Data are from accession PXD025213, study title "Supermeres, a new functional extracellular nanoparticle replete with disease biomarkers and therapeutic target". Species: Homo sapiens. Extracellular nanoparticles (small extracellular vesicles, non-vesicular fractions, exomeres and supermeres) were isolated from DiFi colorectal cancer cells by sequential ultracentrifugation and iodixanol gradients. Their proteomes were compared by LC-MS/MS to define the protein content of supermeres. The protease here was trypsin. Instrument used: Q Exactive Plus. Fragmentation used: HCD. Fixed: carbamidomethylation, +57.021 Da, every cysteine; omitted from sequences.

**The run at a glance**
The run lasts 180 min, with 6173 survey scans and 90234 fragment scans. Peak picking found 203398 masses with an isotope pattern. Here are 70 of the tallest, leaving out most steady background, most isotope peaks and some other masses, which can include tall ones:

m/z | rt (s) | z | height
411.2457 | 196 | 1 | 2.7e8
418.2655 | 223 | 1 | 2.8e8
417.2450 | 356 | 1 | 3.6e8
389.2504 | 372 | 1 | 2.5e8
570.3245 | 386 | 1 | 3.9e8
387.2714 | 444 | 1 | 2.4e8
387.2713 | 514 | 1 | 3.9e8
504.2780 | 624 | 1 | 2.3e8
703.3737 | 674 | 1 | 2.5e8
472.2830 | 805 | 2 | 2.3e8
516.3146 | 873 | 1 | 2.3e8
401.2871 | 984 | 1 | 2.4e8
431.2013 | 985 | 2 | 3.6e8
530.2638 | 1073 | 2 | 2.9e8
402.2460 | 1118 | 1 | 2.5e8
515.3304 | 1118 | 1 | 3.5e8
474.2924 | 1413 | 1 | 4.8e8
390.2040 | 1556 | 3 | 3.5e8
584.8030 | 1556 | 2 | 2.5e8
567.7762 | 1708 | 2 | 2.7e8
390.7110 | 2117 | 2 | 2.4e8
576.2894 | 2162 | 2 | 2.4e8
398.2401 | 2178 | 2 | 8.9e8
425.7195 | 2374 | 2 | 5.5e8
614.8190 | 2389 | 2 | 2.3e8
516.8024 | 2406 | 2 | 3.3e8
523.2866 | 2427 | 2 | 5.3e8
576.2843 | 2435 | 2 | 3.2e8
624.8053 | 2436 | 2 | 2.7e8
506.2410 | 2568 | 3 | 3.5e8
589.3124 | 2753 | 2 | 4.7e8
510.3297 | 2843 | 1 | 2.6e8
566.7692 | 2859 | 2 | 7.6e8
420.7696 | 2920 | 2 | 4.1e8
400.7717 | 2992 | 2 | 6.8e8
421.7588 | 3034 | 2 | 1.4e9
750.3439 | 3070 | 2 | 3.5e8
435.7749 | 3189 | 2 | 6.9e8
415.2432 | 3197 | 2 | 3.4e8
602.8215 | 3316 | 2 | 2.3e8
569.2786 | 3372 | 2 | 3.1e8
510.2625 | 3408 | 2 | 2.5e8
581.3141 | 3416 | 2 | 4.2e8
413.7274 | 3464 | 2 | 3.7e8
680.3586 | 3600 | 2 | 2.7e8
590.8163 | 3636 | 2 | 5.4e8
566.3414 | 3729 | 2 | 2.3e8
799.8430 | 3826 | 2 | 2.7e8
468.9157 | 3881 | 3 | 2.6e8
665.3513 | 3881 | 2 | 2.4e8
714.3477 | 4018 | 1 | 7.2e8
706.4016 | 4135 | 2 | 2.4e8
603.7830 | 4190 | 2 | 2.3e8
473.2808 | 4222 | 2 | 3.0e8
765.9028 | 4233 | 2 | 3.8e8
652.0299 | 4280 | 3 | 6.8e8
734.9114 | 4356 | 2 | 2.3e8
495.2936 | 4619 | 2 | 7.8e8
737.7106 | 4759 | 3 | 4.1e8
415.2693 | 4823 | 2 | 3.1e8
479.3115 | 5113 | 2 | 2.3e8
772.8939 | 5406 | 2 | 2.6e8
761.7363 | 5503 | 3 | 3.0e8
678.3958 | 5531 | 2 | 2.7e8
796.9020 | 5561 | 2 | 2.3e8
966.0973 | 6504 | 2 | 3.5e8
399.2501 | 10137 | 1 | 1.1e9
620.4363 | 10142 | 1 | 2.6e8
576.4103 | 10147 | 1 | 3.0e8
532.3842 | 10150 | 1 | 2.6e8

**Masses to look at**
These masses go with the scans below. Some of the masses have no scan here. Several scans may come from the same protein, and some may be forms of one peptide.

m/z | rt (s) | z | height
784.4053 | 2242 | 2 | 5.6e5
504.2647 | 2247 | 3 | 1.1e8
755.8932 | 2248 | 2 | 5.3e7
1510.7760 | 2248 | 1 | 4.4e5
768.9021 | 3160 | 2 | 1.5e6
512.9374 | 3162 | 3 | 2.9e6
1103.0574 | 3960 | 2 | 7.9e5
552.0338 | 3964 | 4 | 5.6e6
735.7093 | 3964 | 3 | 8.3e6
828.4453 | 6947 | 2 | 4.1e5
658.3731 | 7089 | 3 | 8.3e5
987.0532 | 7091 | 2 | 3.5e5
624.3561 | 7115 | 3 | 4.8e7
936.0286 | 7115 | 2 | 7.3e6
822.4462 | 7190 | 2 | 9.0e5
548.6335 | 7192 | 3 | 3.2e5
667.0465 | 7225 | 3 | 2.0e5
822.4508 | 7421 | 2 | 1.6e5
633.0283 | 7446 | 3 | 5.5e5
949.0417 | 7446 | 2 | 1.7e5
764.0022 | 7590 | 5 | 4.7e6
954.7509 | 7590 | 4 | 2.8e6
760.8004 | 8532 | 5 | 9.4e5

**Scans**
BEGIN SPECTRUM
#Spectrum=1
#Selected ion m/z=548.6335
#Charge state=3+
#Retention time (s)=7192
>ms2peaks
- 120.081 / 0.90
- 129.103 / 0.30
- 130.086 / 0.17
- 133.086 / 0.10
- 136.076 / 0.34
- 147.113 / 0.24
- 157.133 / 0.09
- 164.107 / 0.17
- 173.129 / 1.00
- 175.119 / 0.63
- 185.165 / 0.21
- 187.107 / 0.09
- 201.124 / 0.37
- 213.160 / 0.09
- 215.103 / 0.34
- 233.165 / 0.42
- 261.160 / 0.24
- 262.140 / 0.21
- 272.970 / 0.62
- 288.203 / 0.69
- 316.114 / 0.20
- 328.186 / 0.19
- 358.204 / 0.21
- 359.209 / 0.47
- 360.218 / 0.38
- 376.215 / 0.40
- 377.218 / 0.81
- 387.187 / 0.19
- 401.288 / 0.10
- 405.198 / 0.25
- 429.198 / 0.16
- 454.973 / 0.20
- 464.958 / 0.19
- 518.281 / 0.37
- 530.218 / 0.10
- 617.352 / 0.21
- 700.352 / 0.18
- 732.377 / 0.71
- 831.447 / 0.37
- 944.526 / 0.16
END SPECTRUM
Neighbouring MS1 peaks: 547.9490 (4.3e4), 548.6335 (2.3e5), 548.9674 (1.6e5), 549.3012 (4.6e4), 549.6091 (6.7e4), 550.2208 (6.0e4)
Peak assignments: {"147.113": "y1", "262.140": "y2", "405.198": "y3", "518.281": "y4", "617.352": "y5", "732.377": "y6", "831.447": "y7", "944.526": "y8", "201.124": "b2", "387.187": "b4", "700.352": "b7", "129.103": "y1-H2O", "130.086": "y1-NH3", "173.129": "a2", "316.114": "int(ADE)", "328.186": "int(LVD)", "429.198": "int(LADE)"}
Proposed sequence: SLADELALVDVLE(me)DK [90%]

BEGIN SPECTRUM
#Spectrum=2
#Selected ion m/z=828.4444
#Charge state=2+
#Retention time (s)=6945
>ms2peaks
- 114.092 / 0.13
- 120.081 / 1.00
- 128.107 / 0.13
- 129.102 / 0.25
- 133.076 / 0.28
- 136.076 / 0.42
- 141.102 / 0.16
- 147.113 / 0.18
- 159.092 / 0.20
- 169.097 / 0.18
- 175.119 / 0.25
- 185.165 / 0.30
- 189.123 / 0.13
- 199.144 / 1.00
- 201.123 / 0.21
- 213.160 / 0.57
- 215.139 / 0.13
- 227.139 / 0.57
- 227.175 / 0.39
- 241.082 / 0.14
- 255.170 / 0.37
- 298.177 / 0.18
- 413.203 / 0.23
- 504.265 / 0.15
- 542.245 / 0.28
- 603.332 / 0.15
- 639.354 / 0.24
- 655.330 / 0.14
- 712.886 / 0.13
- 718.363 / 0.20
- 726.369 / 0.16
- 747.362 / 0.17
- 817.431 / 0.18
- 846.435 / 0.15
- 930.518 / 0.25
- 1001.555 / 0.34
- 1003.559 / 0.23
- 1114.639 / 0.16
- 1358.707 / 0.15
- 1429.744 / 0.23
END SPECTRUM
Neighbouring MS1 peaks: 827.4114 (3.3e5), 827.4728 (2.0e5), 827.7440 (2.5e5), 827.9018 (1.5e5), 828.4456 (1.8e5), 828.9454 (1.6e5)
Peak assignments: {"147.113": "y1", "504.265": "y4", "603.332": "y5", "718.363": "y6", "817.431": "y7", "930.518": "y8", "1001.555": "y9", "1114.639": "y10", "1358.707": "y12", "1429.744": "y13", "227.139": "b2", "298.177": "b3", "413.203": "b4", "542.245": "b5", "655.330": "b6", "726.369": "b7", "129.102": "y1-H2O", "199.144": "a2", "185.165": "int(LV-CO)", "213.160": "int(LV)"}
Proposed sequence: (+26)-SLADELALVDVLEDK [80%]

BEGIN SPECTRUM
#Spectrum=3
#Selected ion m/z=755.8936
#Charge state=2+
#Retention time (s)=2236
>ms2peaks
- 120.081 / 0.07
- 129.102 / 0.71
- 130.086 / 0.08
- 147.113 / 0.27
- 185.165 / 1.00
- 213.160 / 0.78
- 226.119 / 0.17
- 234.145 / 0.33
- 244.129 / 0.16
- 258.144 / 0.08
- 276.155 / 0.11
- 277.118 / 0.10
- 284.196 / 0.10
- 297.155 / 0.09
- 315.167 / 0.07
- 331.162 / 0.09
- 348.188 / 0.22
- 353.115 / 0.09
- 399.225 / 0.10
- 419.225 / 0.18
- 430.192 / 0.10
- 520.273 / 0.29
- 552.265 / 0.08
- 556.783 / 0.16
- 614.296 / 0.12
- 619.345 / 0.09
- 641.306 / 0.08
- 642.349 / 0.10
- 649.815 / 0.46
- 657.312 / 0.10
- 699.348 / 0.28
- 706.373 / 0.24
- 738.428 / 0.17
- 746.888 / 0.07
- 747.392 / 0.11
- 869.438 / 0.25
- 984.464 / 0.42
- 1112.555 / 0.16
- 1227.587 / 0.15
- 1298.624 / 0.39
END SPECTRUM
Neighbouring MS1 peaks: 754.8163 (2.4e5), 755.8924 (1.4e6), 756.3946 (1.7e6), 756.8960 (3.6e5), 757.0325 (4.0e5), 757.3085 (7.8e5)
Peak assignments: {"147.113": "y1", "234.145": "y2", "348.188": "y3", "419.225": "y4", "520.273": "y5", "619.345": "y6", "706.373": "y7", "869.438": "y8", "984.464": "y9", "1112.555": "y10", "556.783": "y10 2+", "1227.587": "y11", "614.296": "y11 2+", "1298.624": "y12", "649.815": "y12 2+", "699.348": "y13 2+", "213.160": "b2", "284.196": "b3", "399.225": "b4", "642.349": "b6", "129.102": "y1-H2O", "130.086": "y1-NH3", "331.162": "y3-NH3", "641.306": "y12-NH3 2+", "185.165": "a2", "746.888": "p-H2O 2+", "244.129": "int(DK)", "315.167": "int(ADK)", "430.192": "int(ADKD)", "747.392": "p-H2O 2+ M+1"}
Proposed sequence: IVADKDYSVTANSK [99%]

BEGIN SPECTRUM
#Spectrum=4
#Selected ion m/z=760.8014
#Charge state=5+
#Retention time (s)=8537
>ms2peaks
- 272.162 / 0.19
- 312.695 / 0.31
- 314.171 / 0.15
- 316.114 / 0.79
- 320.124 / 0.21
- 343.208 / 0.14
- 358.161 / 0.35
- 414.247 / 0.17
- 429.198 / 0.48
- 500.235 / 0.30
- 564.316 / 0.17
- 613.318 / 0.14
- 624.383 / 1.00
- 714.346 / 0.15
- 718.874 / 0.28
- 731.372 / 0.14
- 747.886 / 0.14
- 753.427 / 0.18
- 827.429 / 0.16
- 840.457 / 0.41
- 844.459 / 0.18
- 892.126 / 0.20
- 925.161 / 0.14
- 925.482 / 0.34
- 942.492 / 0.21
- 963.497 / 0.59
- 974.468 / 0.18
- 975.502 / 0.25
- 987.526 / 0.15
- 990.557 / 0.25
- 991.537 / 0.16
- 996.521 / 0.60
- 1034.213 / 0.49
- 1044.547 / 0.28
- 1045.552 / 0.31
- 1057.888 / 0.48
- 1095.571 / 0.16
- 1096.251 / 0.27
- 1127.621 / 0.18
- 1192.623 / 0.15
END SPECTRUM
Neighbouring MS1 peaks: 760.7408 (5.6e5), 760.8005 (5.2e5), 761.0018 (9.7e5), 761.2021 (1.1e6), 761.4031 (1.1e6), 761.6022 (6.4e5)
Peak assignments: {"990.557": "y9", "1127.621": "y10", "564.316": "y10 2+", "974.468": "y17 2+", "892.126": "y23 3+", "925.161": "y24 3+", "963.497": "y25 3+", "996.521": "y26 3+", "1034.213": "y27 3+", "1057.888": "y28 3+", "1095.571": "y29 3+", "272.162": "b3", "314.171": "int(ELA)", "316.114": "int(ADE)", "358.161": "int(DEL)", "429.198": "int(LADE)"}
Proposed sequence: SLADELALVDVLEDKLKGEMM(ox)DLQHGSLFLQTPK [45%] / SLADELALVDVLEDKLKGEM(ox)MDLQHGSLFLQTPK [45%]
Same sequence; the site is what is uncertain.

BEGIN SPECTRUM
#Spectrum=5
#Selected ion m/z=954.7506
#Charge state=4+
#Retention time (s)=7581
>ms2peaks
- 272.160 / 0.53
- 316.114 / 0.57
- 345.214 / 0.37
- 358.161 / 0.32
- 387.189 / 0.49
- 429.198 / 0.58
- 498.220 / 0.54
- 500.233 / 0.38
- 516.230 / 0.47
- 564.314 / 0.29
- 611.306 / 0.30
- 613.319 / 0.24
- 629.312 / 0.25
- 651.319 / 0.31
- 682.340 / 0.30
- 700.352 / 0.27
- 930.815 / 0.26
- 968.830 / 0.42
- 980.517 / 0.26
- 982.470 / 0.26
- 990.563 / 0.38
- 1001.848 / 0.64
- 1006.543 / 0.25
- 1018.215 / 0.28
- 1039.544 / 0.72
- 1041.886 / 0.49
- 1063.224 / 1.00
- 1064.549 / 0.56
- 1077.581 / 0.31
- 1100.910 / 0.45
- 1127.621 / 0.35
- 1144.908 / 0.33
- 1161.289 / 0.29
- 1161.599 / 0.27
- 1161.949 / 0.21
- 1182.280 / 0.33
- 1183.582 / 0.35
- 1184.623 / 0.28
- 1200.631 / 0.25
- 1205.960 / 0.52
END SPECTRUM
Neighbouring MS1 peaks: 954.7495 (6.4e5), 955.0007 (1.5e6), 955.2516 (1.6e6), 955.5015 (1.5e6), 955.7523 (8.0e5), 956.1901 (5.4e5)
Peak assignments: {"345.214": "y3", "990.563": "y9", "1127.621": "y10", "564.314": "y10 2+", "982.470": "y17 2+", "968.830": "y25 3+", "1001.848": "y26 3+", "1039.544": "y27 3+", "1063.224": "y28 3+", "1100.910": "y29 3+", "1182.280": "y31 3+", "1205.960": "y32 3+", "272.160": "b3", "387.189": "b4", "516.230": "b5", "629.312": "b6", "700.352": "b7", "498.220": "b5-H2O", "611.306": "b6-H2O", "682.340": "b7-H2O", "316.114": "int(ADE)", "358.161": "int(DEL)", "429.198": "int(LADE)"}
Proposed sequence: SLADELALVDVLEDKLKGEM(ox)M(ox)DLQHGSLFLQTPK [90%]

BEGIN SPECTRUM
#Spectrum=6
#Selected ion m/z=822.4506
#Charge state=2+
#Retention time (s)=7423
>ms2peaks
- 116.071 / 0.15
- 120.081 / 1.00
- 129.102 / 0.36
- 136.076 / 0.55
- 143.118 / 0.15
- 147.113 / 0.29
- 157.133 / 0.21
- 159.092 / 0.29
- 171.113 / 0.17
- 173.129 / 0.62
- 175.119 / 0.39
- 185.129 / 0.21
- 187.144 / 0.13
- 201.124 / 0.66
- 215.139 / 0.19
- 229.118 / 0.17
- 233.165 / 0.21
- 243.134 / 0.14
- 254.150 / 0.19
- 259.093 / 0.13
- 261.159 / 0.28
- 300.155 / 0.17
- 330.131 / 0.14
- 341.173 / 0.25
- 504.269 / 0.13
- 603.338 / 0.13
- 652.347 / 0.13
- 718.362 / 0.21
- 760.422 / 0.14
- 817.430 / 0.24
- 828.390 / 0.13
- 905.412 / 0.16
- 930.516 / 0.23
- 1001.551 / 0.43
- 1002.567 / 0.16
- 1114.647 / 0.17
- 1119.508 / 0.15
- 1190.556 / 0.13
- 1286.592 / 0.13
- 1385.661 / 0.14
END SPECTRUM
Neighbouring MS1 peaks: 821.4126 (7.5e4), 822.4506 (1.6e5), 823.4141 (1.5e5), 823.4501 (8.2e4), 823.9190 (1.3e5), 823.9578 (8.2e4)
Peak assignments: {"147.113": "y1", "504.269": "y4", "603.338": "y5", "718.362": "y6", "817.430": "y7", "930.516": "y8", "1001.551": "y9", "1114.647": "y10", "201.124": "b2", "129.102": "y1-H2O", "254.150": "b3-H2O", "173.129": "a2", "300.155": "int(LAD)", "330.131": "int(ADE(me))"}
Proposed sequence: SLADE(me)LALVDVLEDK [70%] / SLAD(me)ELALVDVLEDK [20%]
Same sequence; the site is what is uncertain.

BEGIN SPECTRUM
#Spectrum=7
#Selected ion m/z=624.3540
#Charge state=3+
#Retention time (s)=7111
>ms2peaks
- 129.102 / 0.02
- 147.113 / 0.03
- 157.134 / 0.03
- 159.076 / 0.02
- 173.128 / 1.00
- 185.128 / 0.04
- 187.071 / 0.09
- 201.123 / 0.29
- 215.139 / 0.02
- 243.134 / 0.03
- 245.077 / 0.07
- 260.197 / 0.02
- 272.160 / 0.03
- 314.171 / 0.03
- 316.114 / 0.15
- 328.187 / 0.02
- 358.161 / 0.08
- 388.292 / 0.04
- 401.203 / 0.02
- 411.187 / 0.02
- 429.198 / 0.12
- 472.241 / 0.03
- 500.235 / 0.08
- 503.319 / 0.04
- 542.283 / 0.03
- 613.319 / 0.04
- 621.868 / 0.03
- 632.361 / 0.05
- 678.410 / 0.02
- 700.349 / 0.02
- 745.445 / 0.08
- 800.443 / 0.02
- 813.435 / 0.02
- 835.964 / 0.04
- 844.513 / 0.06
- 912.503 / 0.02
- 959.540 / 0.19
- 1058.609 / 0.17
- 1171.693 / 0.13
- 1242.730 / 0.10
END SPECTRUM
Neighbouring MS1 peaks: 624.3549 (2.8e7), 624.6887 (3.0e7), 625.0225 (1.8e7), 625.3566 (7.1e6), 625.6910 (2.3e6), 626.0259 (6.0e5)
Relative to scan 1, this peptide measures about 227.16 Da heavier. Shared peaks include scan 1's b2, b7 and y1. Shifted by that mass: scan 1's y3 to 632.361 (y5 here), y4 to 745.445 (y6 here), y5 to 844.513 (y7 here), y6 to 959.540 (y8 here), y7 to 1058.609 (y9 here).
Peak assignments: {"147.113": "y1", "260.197": "y2", "388.292": "y3", "503.319": "y4", "632.361": "y5", "745.445": "y6", "844.513": "y7", "959.540": "y8", "1058.609": "y9", "1171.693": "y10", "1242.730": "y11", "621.868": "y11 2+", "678.410": "y12 2+", "800.443": "y14 2+", "835.964": "y15 2+", "201.123": "b2", "272.160": "b3", "700.349": "b7", "813.435": "b8", "912.503": "b9", "129.102": "y1-H2O", "173.128": "a2", "157.134": "int(LA-CO)", "159.076": "int(AD-CO)", "185.128": "int(LA)", "187.071": "int(AD)", "215.139": "int(EL-CO)", "243.134": "int(EL)", "245.077": "int(DE)", "314.171": "int(ELA)", "316.114": "int(ADE)", "328.187": "int(LVD)", "358.161": "int(DEL)", "429.198": "int(LADE)"}
Proposed sequence: SLADELALVDVLEDKLK [99%]

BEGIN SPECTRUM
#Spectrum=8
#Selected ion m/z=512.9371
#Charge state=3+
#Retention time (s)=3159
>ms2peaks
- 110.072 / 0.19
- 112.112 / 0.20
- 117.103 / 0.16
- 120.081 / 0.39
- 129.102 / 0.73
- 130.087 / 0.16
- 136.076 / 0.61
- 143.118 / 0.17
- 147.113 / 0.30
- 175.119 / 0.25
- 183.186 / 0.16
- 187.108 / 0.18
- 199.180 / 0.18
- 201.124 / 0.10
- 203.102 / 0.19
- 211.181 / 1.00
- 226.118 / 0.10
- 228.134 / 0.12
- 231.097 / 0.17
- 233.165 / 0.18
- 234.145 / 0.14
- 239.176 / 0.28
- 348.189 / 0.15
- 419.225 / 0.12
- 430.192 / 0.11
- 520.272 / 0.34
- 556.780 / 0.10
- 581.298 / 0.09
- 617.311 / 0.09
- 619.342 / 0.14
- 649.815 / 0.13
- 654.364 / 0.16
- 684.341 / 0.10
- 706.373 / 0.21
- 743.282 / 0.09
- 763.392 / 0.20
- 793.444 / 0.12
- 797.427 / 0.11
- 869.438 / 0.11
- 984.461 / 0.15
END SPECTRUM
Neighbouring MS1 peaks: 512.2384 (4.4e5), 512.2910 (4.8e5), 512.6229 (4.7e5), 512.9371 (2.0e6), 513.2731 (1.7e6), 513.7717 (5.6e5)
Compared with scan 3, the neutral mass is about 26.02 Da heavier. Recurring here: scan 3's y4, y5, y6, y7, y8, y9, y10 2+ and y12 2+. Moved by the same mass: that scan's b2 to 239.176.
Peak assignments: {"147.113": "y1", "234.145": "y2", "348.189": "y3", "419.225": "y4", "520.272": "y5", "619.342": "y6", "706.373": "y7", "869.438": "y8", "984.461": "y9", "556.780": "y10 2+", "649.815": "y12 2+", "239.176": "b2", "129.102": "y1-H2O", "130.087": "y1-NH3", "112.112": "a1", "211.181": "a2", "187.108": "int(SV)", "201.124": "int(VT)", "430.192": "int(ADKD)", "136.076": "Y immonium"}
Proposed sequence: (+26)-IVADKDYSVTANSK [85%]

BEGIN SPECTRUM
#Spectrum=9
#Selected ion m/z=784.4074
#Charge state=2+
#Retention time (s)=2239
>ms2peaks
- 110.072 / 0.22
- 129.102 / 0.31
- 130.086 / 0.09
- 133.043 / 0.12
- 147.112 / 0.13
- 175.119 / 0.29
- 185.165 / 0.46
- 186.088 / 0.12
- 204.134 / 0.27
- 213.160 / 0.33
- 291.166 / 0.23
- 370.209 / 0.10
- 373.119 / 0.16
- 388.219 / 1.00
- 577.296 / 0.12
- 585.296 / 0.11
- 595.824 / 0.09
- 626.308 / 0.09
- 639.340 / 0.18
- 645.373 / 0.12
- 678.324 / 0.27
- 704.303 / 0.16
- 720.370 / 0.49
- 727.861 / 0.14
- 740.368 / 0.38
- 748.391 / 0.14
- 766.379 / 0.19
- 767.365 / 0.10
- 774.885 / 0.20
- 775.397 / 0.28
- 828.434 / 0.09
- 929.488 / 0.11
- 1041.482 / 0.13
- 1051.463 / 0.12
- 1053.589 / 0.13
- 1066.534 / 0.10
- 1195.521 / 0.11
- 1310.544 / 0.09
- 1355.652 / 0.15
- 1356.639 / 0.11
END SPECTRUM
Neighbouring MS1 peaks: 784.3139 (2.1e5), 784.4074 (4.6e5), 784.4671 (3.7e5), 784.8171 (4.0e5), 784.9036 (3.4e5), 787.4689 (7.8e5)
Peak assignments: none made
Proposed sequence: not identified

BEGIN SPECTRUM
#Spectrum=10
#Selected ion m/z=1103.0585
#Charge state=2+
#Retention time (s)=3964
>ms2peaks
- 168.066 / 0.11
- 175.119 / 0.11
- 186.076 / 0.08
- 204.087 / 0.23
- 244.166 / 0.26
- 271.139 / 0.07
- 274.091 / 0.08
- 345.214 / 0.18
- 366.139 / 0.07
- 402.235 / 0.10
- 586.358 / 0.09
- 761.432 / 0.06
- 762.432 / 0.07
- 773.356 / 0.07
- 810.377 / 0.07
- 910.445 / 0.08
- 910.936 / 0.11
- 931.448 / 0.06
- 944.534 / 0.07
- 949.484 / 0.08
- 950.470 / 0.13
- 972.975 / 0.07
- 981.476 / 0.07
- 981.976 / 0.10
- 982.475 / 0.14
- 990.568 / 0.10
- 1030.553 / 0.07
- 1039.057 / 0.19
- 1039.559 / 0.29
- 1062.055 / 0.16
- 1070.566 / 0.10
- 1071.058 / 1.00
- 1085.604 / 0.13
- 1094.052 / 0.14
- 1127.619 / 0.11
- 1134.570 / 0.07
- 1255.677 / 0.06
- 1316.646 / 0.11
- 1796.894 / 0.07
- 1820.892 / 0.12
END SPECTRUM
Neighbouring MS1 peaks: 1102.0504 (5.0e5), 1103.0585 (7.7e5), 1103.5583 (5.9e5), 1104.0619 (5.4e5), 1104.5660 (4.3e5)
Compared with scan 5, the neutral mass is about 1610.87 Da lighter. Recurring here: scan 5's y3, y9, y10 and y17 2+.
Peak assignments: {"244.166": "y2", "345.214": "y3", "586.358": "y5", "990.568": "y9", "1127.619": "y10", "1255.677": "y11", "982.475": "y17 2+", "810.377": "b14 2+", "981.476": "b17 2+", "950.470": "y17-CH4SO 2+", "773.356": "b7-CH4SO", "1796.894": "b16-CH4SO", "972.975": "b17-NH3 2+", "1071.058": "p-CH4SO 2+", "1094.052": "p-H2O 2+", "981.976": "b17 2+ M+1"}
Proposed sequence: LKGEM(ox)M(ox)DLQHGSLFLQTPK [90%]

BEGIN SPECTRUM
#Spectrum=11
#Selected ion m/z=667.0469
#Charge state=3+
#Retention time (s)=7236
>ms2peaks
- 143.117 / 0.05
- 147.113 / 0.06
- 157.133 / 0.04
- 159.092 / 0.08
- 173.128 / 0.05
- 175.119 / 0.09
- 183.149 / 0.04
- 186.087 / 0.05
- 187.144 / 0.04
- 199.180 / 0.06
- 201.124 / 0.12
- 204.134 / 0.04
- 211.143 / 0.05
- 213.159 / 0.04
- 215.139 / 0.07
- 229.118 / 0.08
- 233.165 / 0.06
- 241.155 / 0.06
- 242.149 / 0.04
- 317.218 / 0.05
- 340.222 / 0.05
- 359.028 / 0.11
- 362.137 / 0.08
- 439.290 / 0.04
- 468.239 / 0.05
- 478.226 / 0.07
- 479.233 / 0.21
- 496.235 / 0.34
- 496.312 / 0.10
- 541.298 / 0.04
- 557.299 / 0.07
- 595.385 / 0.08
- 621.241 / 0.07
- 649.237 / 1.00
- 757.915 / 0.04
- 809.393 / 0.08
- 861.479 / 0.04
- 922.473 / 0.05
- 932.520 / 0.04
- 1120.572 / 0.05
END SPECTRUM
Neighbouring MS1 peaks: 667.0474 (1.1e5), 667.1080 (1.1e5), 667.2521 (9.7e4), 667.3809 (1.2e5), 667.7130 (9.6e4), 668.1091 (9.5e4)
Peak assignments: {"147.113": "y1", "204.134": "y2", "317.218": "y3", "861.479": "y8", "932.520": "y9", "1120.572": "y11", "241.155": "b2", "340.222": "b3", "439.290": "b4", "496.312": "b5", "595.385": "b6", "213.159": "a2"}
Proposed sequence: (+26)-ITVVGVGQVGMACAISILGK [85%]

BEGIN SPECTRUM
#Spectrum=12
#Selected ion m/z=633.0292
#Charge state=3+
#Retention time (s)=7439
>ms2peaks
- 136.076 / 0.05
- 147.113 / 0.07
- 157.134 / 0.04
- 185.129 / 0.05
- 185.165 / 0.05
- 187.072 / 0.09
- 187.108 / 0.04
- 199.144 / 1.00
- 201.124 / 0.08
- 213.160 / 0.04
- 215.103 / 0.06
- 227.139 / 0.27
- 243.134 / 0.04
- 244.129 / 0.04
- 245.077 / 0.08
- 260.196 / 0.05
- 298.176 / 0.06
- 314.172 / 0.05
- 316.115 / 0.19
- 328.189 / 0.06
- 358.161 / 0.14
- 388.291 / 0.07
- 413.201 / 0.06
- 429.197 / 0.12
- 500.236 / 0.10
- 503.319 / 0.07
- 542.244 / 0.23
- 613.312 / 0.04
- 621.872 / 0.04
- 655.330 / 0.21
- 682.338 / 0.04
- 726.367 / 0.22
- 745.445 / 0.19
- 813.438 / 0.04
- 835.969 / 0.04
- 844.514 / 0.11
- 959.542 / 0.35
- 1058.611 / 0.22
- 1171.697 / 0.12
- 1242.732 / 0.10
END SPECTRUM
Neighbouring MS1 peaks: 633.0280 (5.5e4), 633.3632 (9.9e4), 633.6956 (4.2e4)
Compared with scan 7, the neutral mass is about 26.03 Da heavier. The peaks in common include that scan's y6, y7, y8, y9, y10, y11, y11 2+ and y15 2+. Moved by the same mass: that scan's b7 to 726.367.
Peak assignments: {"147.113": "y1", "260.196": "y2", "388.291": "y3", "503.319": "y4", "745.445": "y6", "844.514": "y7", "959.542": "y8", "1058.611": "y9", "1171.697": "y10", "1242.732": "y11", "621.872": "y11 2+", "835.969": "y15 2+", "227.139": "b2", "298.176": "b3", "413.201": "b4", "542.244": "b5", "655.330": "b6", "726.367": "b7", "199.144": "a2", "157.134": "int(LA-CO)", "185.129": "int(LA)", "185.165": "int(LV-CO)", "187.072": "int(AD)", "187.108": "int(VD-CO)", "213.160": "int(LV)", "215.103": "int(VD)", "243.134": "int(EL)", "244.129": "int(DK)", "245.077": "int(DE)", "314.172": "int(ELA)", "316.115": "int(ADE)", "328.189": "int(LVD)", "358.161": "int(DEL)", "429.197": "int(LADE)"}
Proposed sequence: (+26)-SLADELALVDVLEDKLK [90%]

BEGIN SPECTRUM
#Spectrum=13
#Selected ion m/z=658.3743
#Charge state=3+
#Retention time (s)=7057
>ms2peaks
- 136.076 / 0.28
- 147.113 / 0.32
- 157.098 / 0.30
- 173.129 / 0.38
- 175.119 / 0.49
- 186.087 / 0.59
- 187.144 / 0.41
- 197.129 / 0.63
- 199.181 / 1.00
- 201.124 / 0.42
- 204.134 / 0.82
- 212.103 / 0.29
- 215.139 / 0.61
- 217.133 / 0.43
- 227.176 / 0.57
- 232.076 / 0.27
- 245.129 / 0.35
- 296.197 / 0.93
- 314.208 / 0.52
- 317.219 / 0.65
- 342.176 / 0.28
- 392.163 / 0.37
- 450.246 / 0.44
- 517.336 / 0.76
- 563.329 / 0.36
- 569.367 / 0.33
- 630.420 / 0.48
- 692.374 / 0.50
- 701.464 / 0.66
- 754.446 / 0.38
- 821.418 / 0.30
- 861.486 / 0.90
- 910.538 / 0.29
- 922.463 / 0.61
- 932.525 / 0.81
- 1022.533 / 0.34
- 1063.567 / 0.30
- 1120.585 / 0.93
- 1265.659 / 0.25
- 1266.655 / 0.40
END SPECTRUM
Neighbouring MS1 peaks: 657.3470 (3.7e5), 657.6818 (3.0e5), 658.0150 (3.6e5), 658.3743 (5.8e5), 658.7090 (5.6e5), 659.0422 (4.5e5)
Compared with scan 11, this peptide measures about 26.02 Da lighter. The peaks in common include that scan's y1, y2, y3, y8, y9 and y11. Moved by the same mass: that scan's b2 to 215.139, b3 to 314.208, b6 to 569.367.
Peak assignments: {"147.113": "y1", "204.134": "y2", "317.219": "y3", "517.336": "y5", "630.420": "y6", "701.464": "y7", "861.486": "y8", "932.525": "y9", "1063.567": "y10", "1120.585": "y11", "215.139": "b2", "314.208": "b3", "569.367": "b6", "754.446": "b8", "910.538": "b10", "197.129": "b2-H2O", "296.197": "b3-H2O", "187.144": "a2", "157.098": "int(VG)", "173.129": "int(TV-CO)", "186.087": "int(GQ)", "201.124": "int(TV)", "232.076": "int(AC)", "342.176": "int(GVGQ)"}
Proposed sequence: ITVVGVGQVGMACAISILGK [99%]
Likely also present: LLSPFM(ox)PFVTEELFQR [z=3] - y1 175.119, b2 227.176, y3 450.246, y4 563.329, y5 692.374, y6 821.418, y7 922.463, y10 1265.659

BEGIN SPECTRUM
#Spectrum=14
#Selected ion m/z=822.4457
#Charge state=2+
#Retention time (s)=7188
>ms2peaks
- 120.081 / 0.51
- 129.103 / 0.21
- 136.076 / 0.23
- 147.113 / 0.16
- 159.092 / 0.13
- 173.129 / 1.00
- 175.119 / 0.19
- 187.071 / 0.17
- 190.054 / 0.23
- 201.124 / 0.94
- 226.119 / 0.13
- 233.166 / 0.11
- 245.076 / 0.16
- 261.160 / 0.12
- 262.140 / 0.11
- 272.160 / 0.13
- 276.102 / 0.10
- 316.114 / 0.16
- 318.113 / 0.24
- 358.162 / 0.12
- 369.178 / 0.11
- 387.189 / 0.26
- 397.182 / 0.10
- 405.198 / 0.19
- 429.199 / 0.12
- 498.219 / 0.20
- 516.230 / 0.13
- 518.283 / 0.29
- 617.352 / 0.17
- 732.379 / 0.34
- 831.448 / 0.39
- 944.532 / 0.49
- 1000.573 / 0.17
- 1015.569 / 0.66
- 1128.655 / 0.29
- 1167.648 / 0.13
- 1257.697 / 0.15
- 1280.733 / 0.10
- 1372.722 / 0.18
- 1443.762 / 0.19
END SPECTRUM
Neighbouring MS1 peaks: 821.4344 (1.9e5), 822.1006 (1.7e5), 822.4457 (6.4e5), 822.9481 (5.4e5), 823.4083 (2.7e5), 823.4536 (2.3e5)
The same neutral mass as scan 1, in a different charge state and at about the same time. The peaks in common include scan 1's y1, y2, y3, y4, y5, y6, y7 and y8.
Peak assignments: {"147.113": "y1", "262.140": "y2", "405.198": "y3", "518.283": "y4", "617.352": "y5", "732.379": "y6", "831.448": "y7", "944.532": "y8", "1015.569": "y9", "1128.655": "y10", "1257.697": "y11", "1372.722": "y12", "1443.762": "y13", "201.124": "b2", "272.160": "b3", "387.189": "b4", "516.230": "b5", "129.103": "y1-H2O", "369.178": "b4-H2O", "498.219": "b5-H2O", "173.129": "a2", "187.071": "int(AD)", "245.076": "int(DE)", "316.114": "int(ADE)", "358.162": "int(DEL)", "429.199": "int(LADE)"}
Proposed sequence: SLADELALVDVLE(me)DK [90%]

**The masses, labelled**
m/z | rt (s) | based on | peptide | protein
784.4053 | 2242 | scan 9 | not assigned | -
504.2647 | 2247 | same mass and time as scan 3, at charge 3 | IVADKDYSVTANSK | LDHB
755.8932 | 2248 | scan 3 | IVADKDYSVTANSK | LDHB
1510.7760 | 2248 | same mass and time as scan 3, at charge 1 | IVADKDYSVTANSK | LDHB
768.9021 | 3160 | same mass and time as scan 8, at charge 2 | (+26)-IVADKDYSVTANSK | LDHB
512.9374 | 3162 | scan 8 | (+26)-IVADKDYSVTANSK | LDHB
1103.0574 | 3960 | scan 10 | LKGEM(ox)M(ox)DLQHGSLFLQTPK | LDHB
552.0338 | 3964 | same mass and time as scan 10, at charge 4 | LKGEM(ox)M(ox)DLQHGSLFLQTPK | LDHB
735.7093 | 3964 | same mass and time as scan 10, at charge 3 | LKGEM(ox)M(ox)DLQHGSLFLQTPK | LDHB
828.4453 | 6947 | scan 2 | (+26)-SLADELALVDVLEDK (uncertain) | LDHB, if the peptide is right
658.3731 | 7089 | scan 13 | ITVVGVGQVGMACAISILGK | LDHB
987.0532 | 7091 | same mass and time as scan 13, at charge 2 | ITVVGVGQVGMACAISILGK | LDHB
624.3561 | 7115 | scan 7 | SLADELALVDVLEDKLK | LDHB
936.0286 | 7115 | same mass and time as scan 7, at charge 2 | SLADELALVDVLEDKLK | LDHB
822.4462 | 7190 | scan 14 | SLADELALVDVLE(me)DK | LDHB
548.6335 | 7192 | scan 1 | SLADELALVDVLE(me)DK | LDHB
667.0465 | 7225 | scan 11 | (+26)-ITVVGVGQVGMACAISILGK | LDHB
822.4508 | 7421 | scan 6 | SLADE(me)LALVDVLEDK (site uncertain) | LDHB
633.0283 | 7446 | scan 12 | (+26)-SLADELALVDVLEDKLK | LDHB
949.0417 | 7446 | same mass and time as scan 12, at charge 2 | (+26)-SLADELALVDVLEDKLK | LDHB
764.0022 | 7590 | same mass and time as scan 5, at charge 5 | SLADELALVDVLEDKLKGEM(ox)M(ox)DLQHGSLFLQTPK | LDHB
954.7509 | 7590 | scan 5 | SLADELALVDVLEDKLKGEM(ox)M(ox)DLQHGSLFLQTPK | LDHB
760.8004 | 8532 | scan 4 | SLADELALVDVLEDKLKGEMM(ox)DLQHGSLFLQTPK (site uncertain) | LDHB

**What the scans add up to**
- Scans 1, 3, 4, 5, 6, 7, 8, 10, 11, 12, 13 and 14: 6 peptides of L-lactate dehydrogenase B chain (LDHB, P07195). These scans cover residues 24-91 of its 334 residues. Scan 2 may belong here too.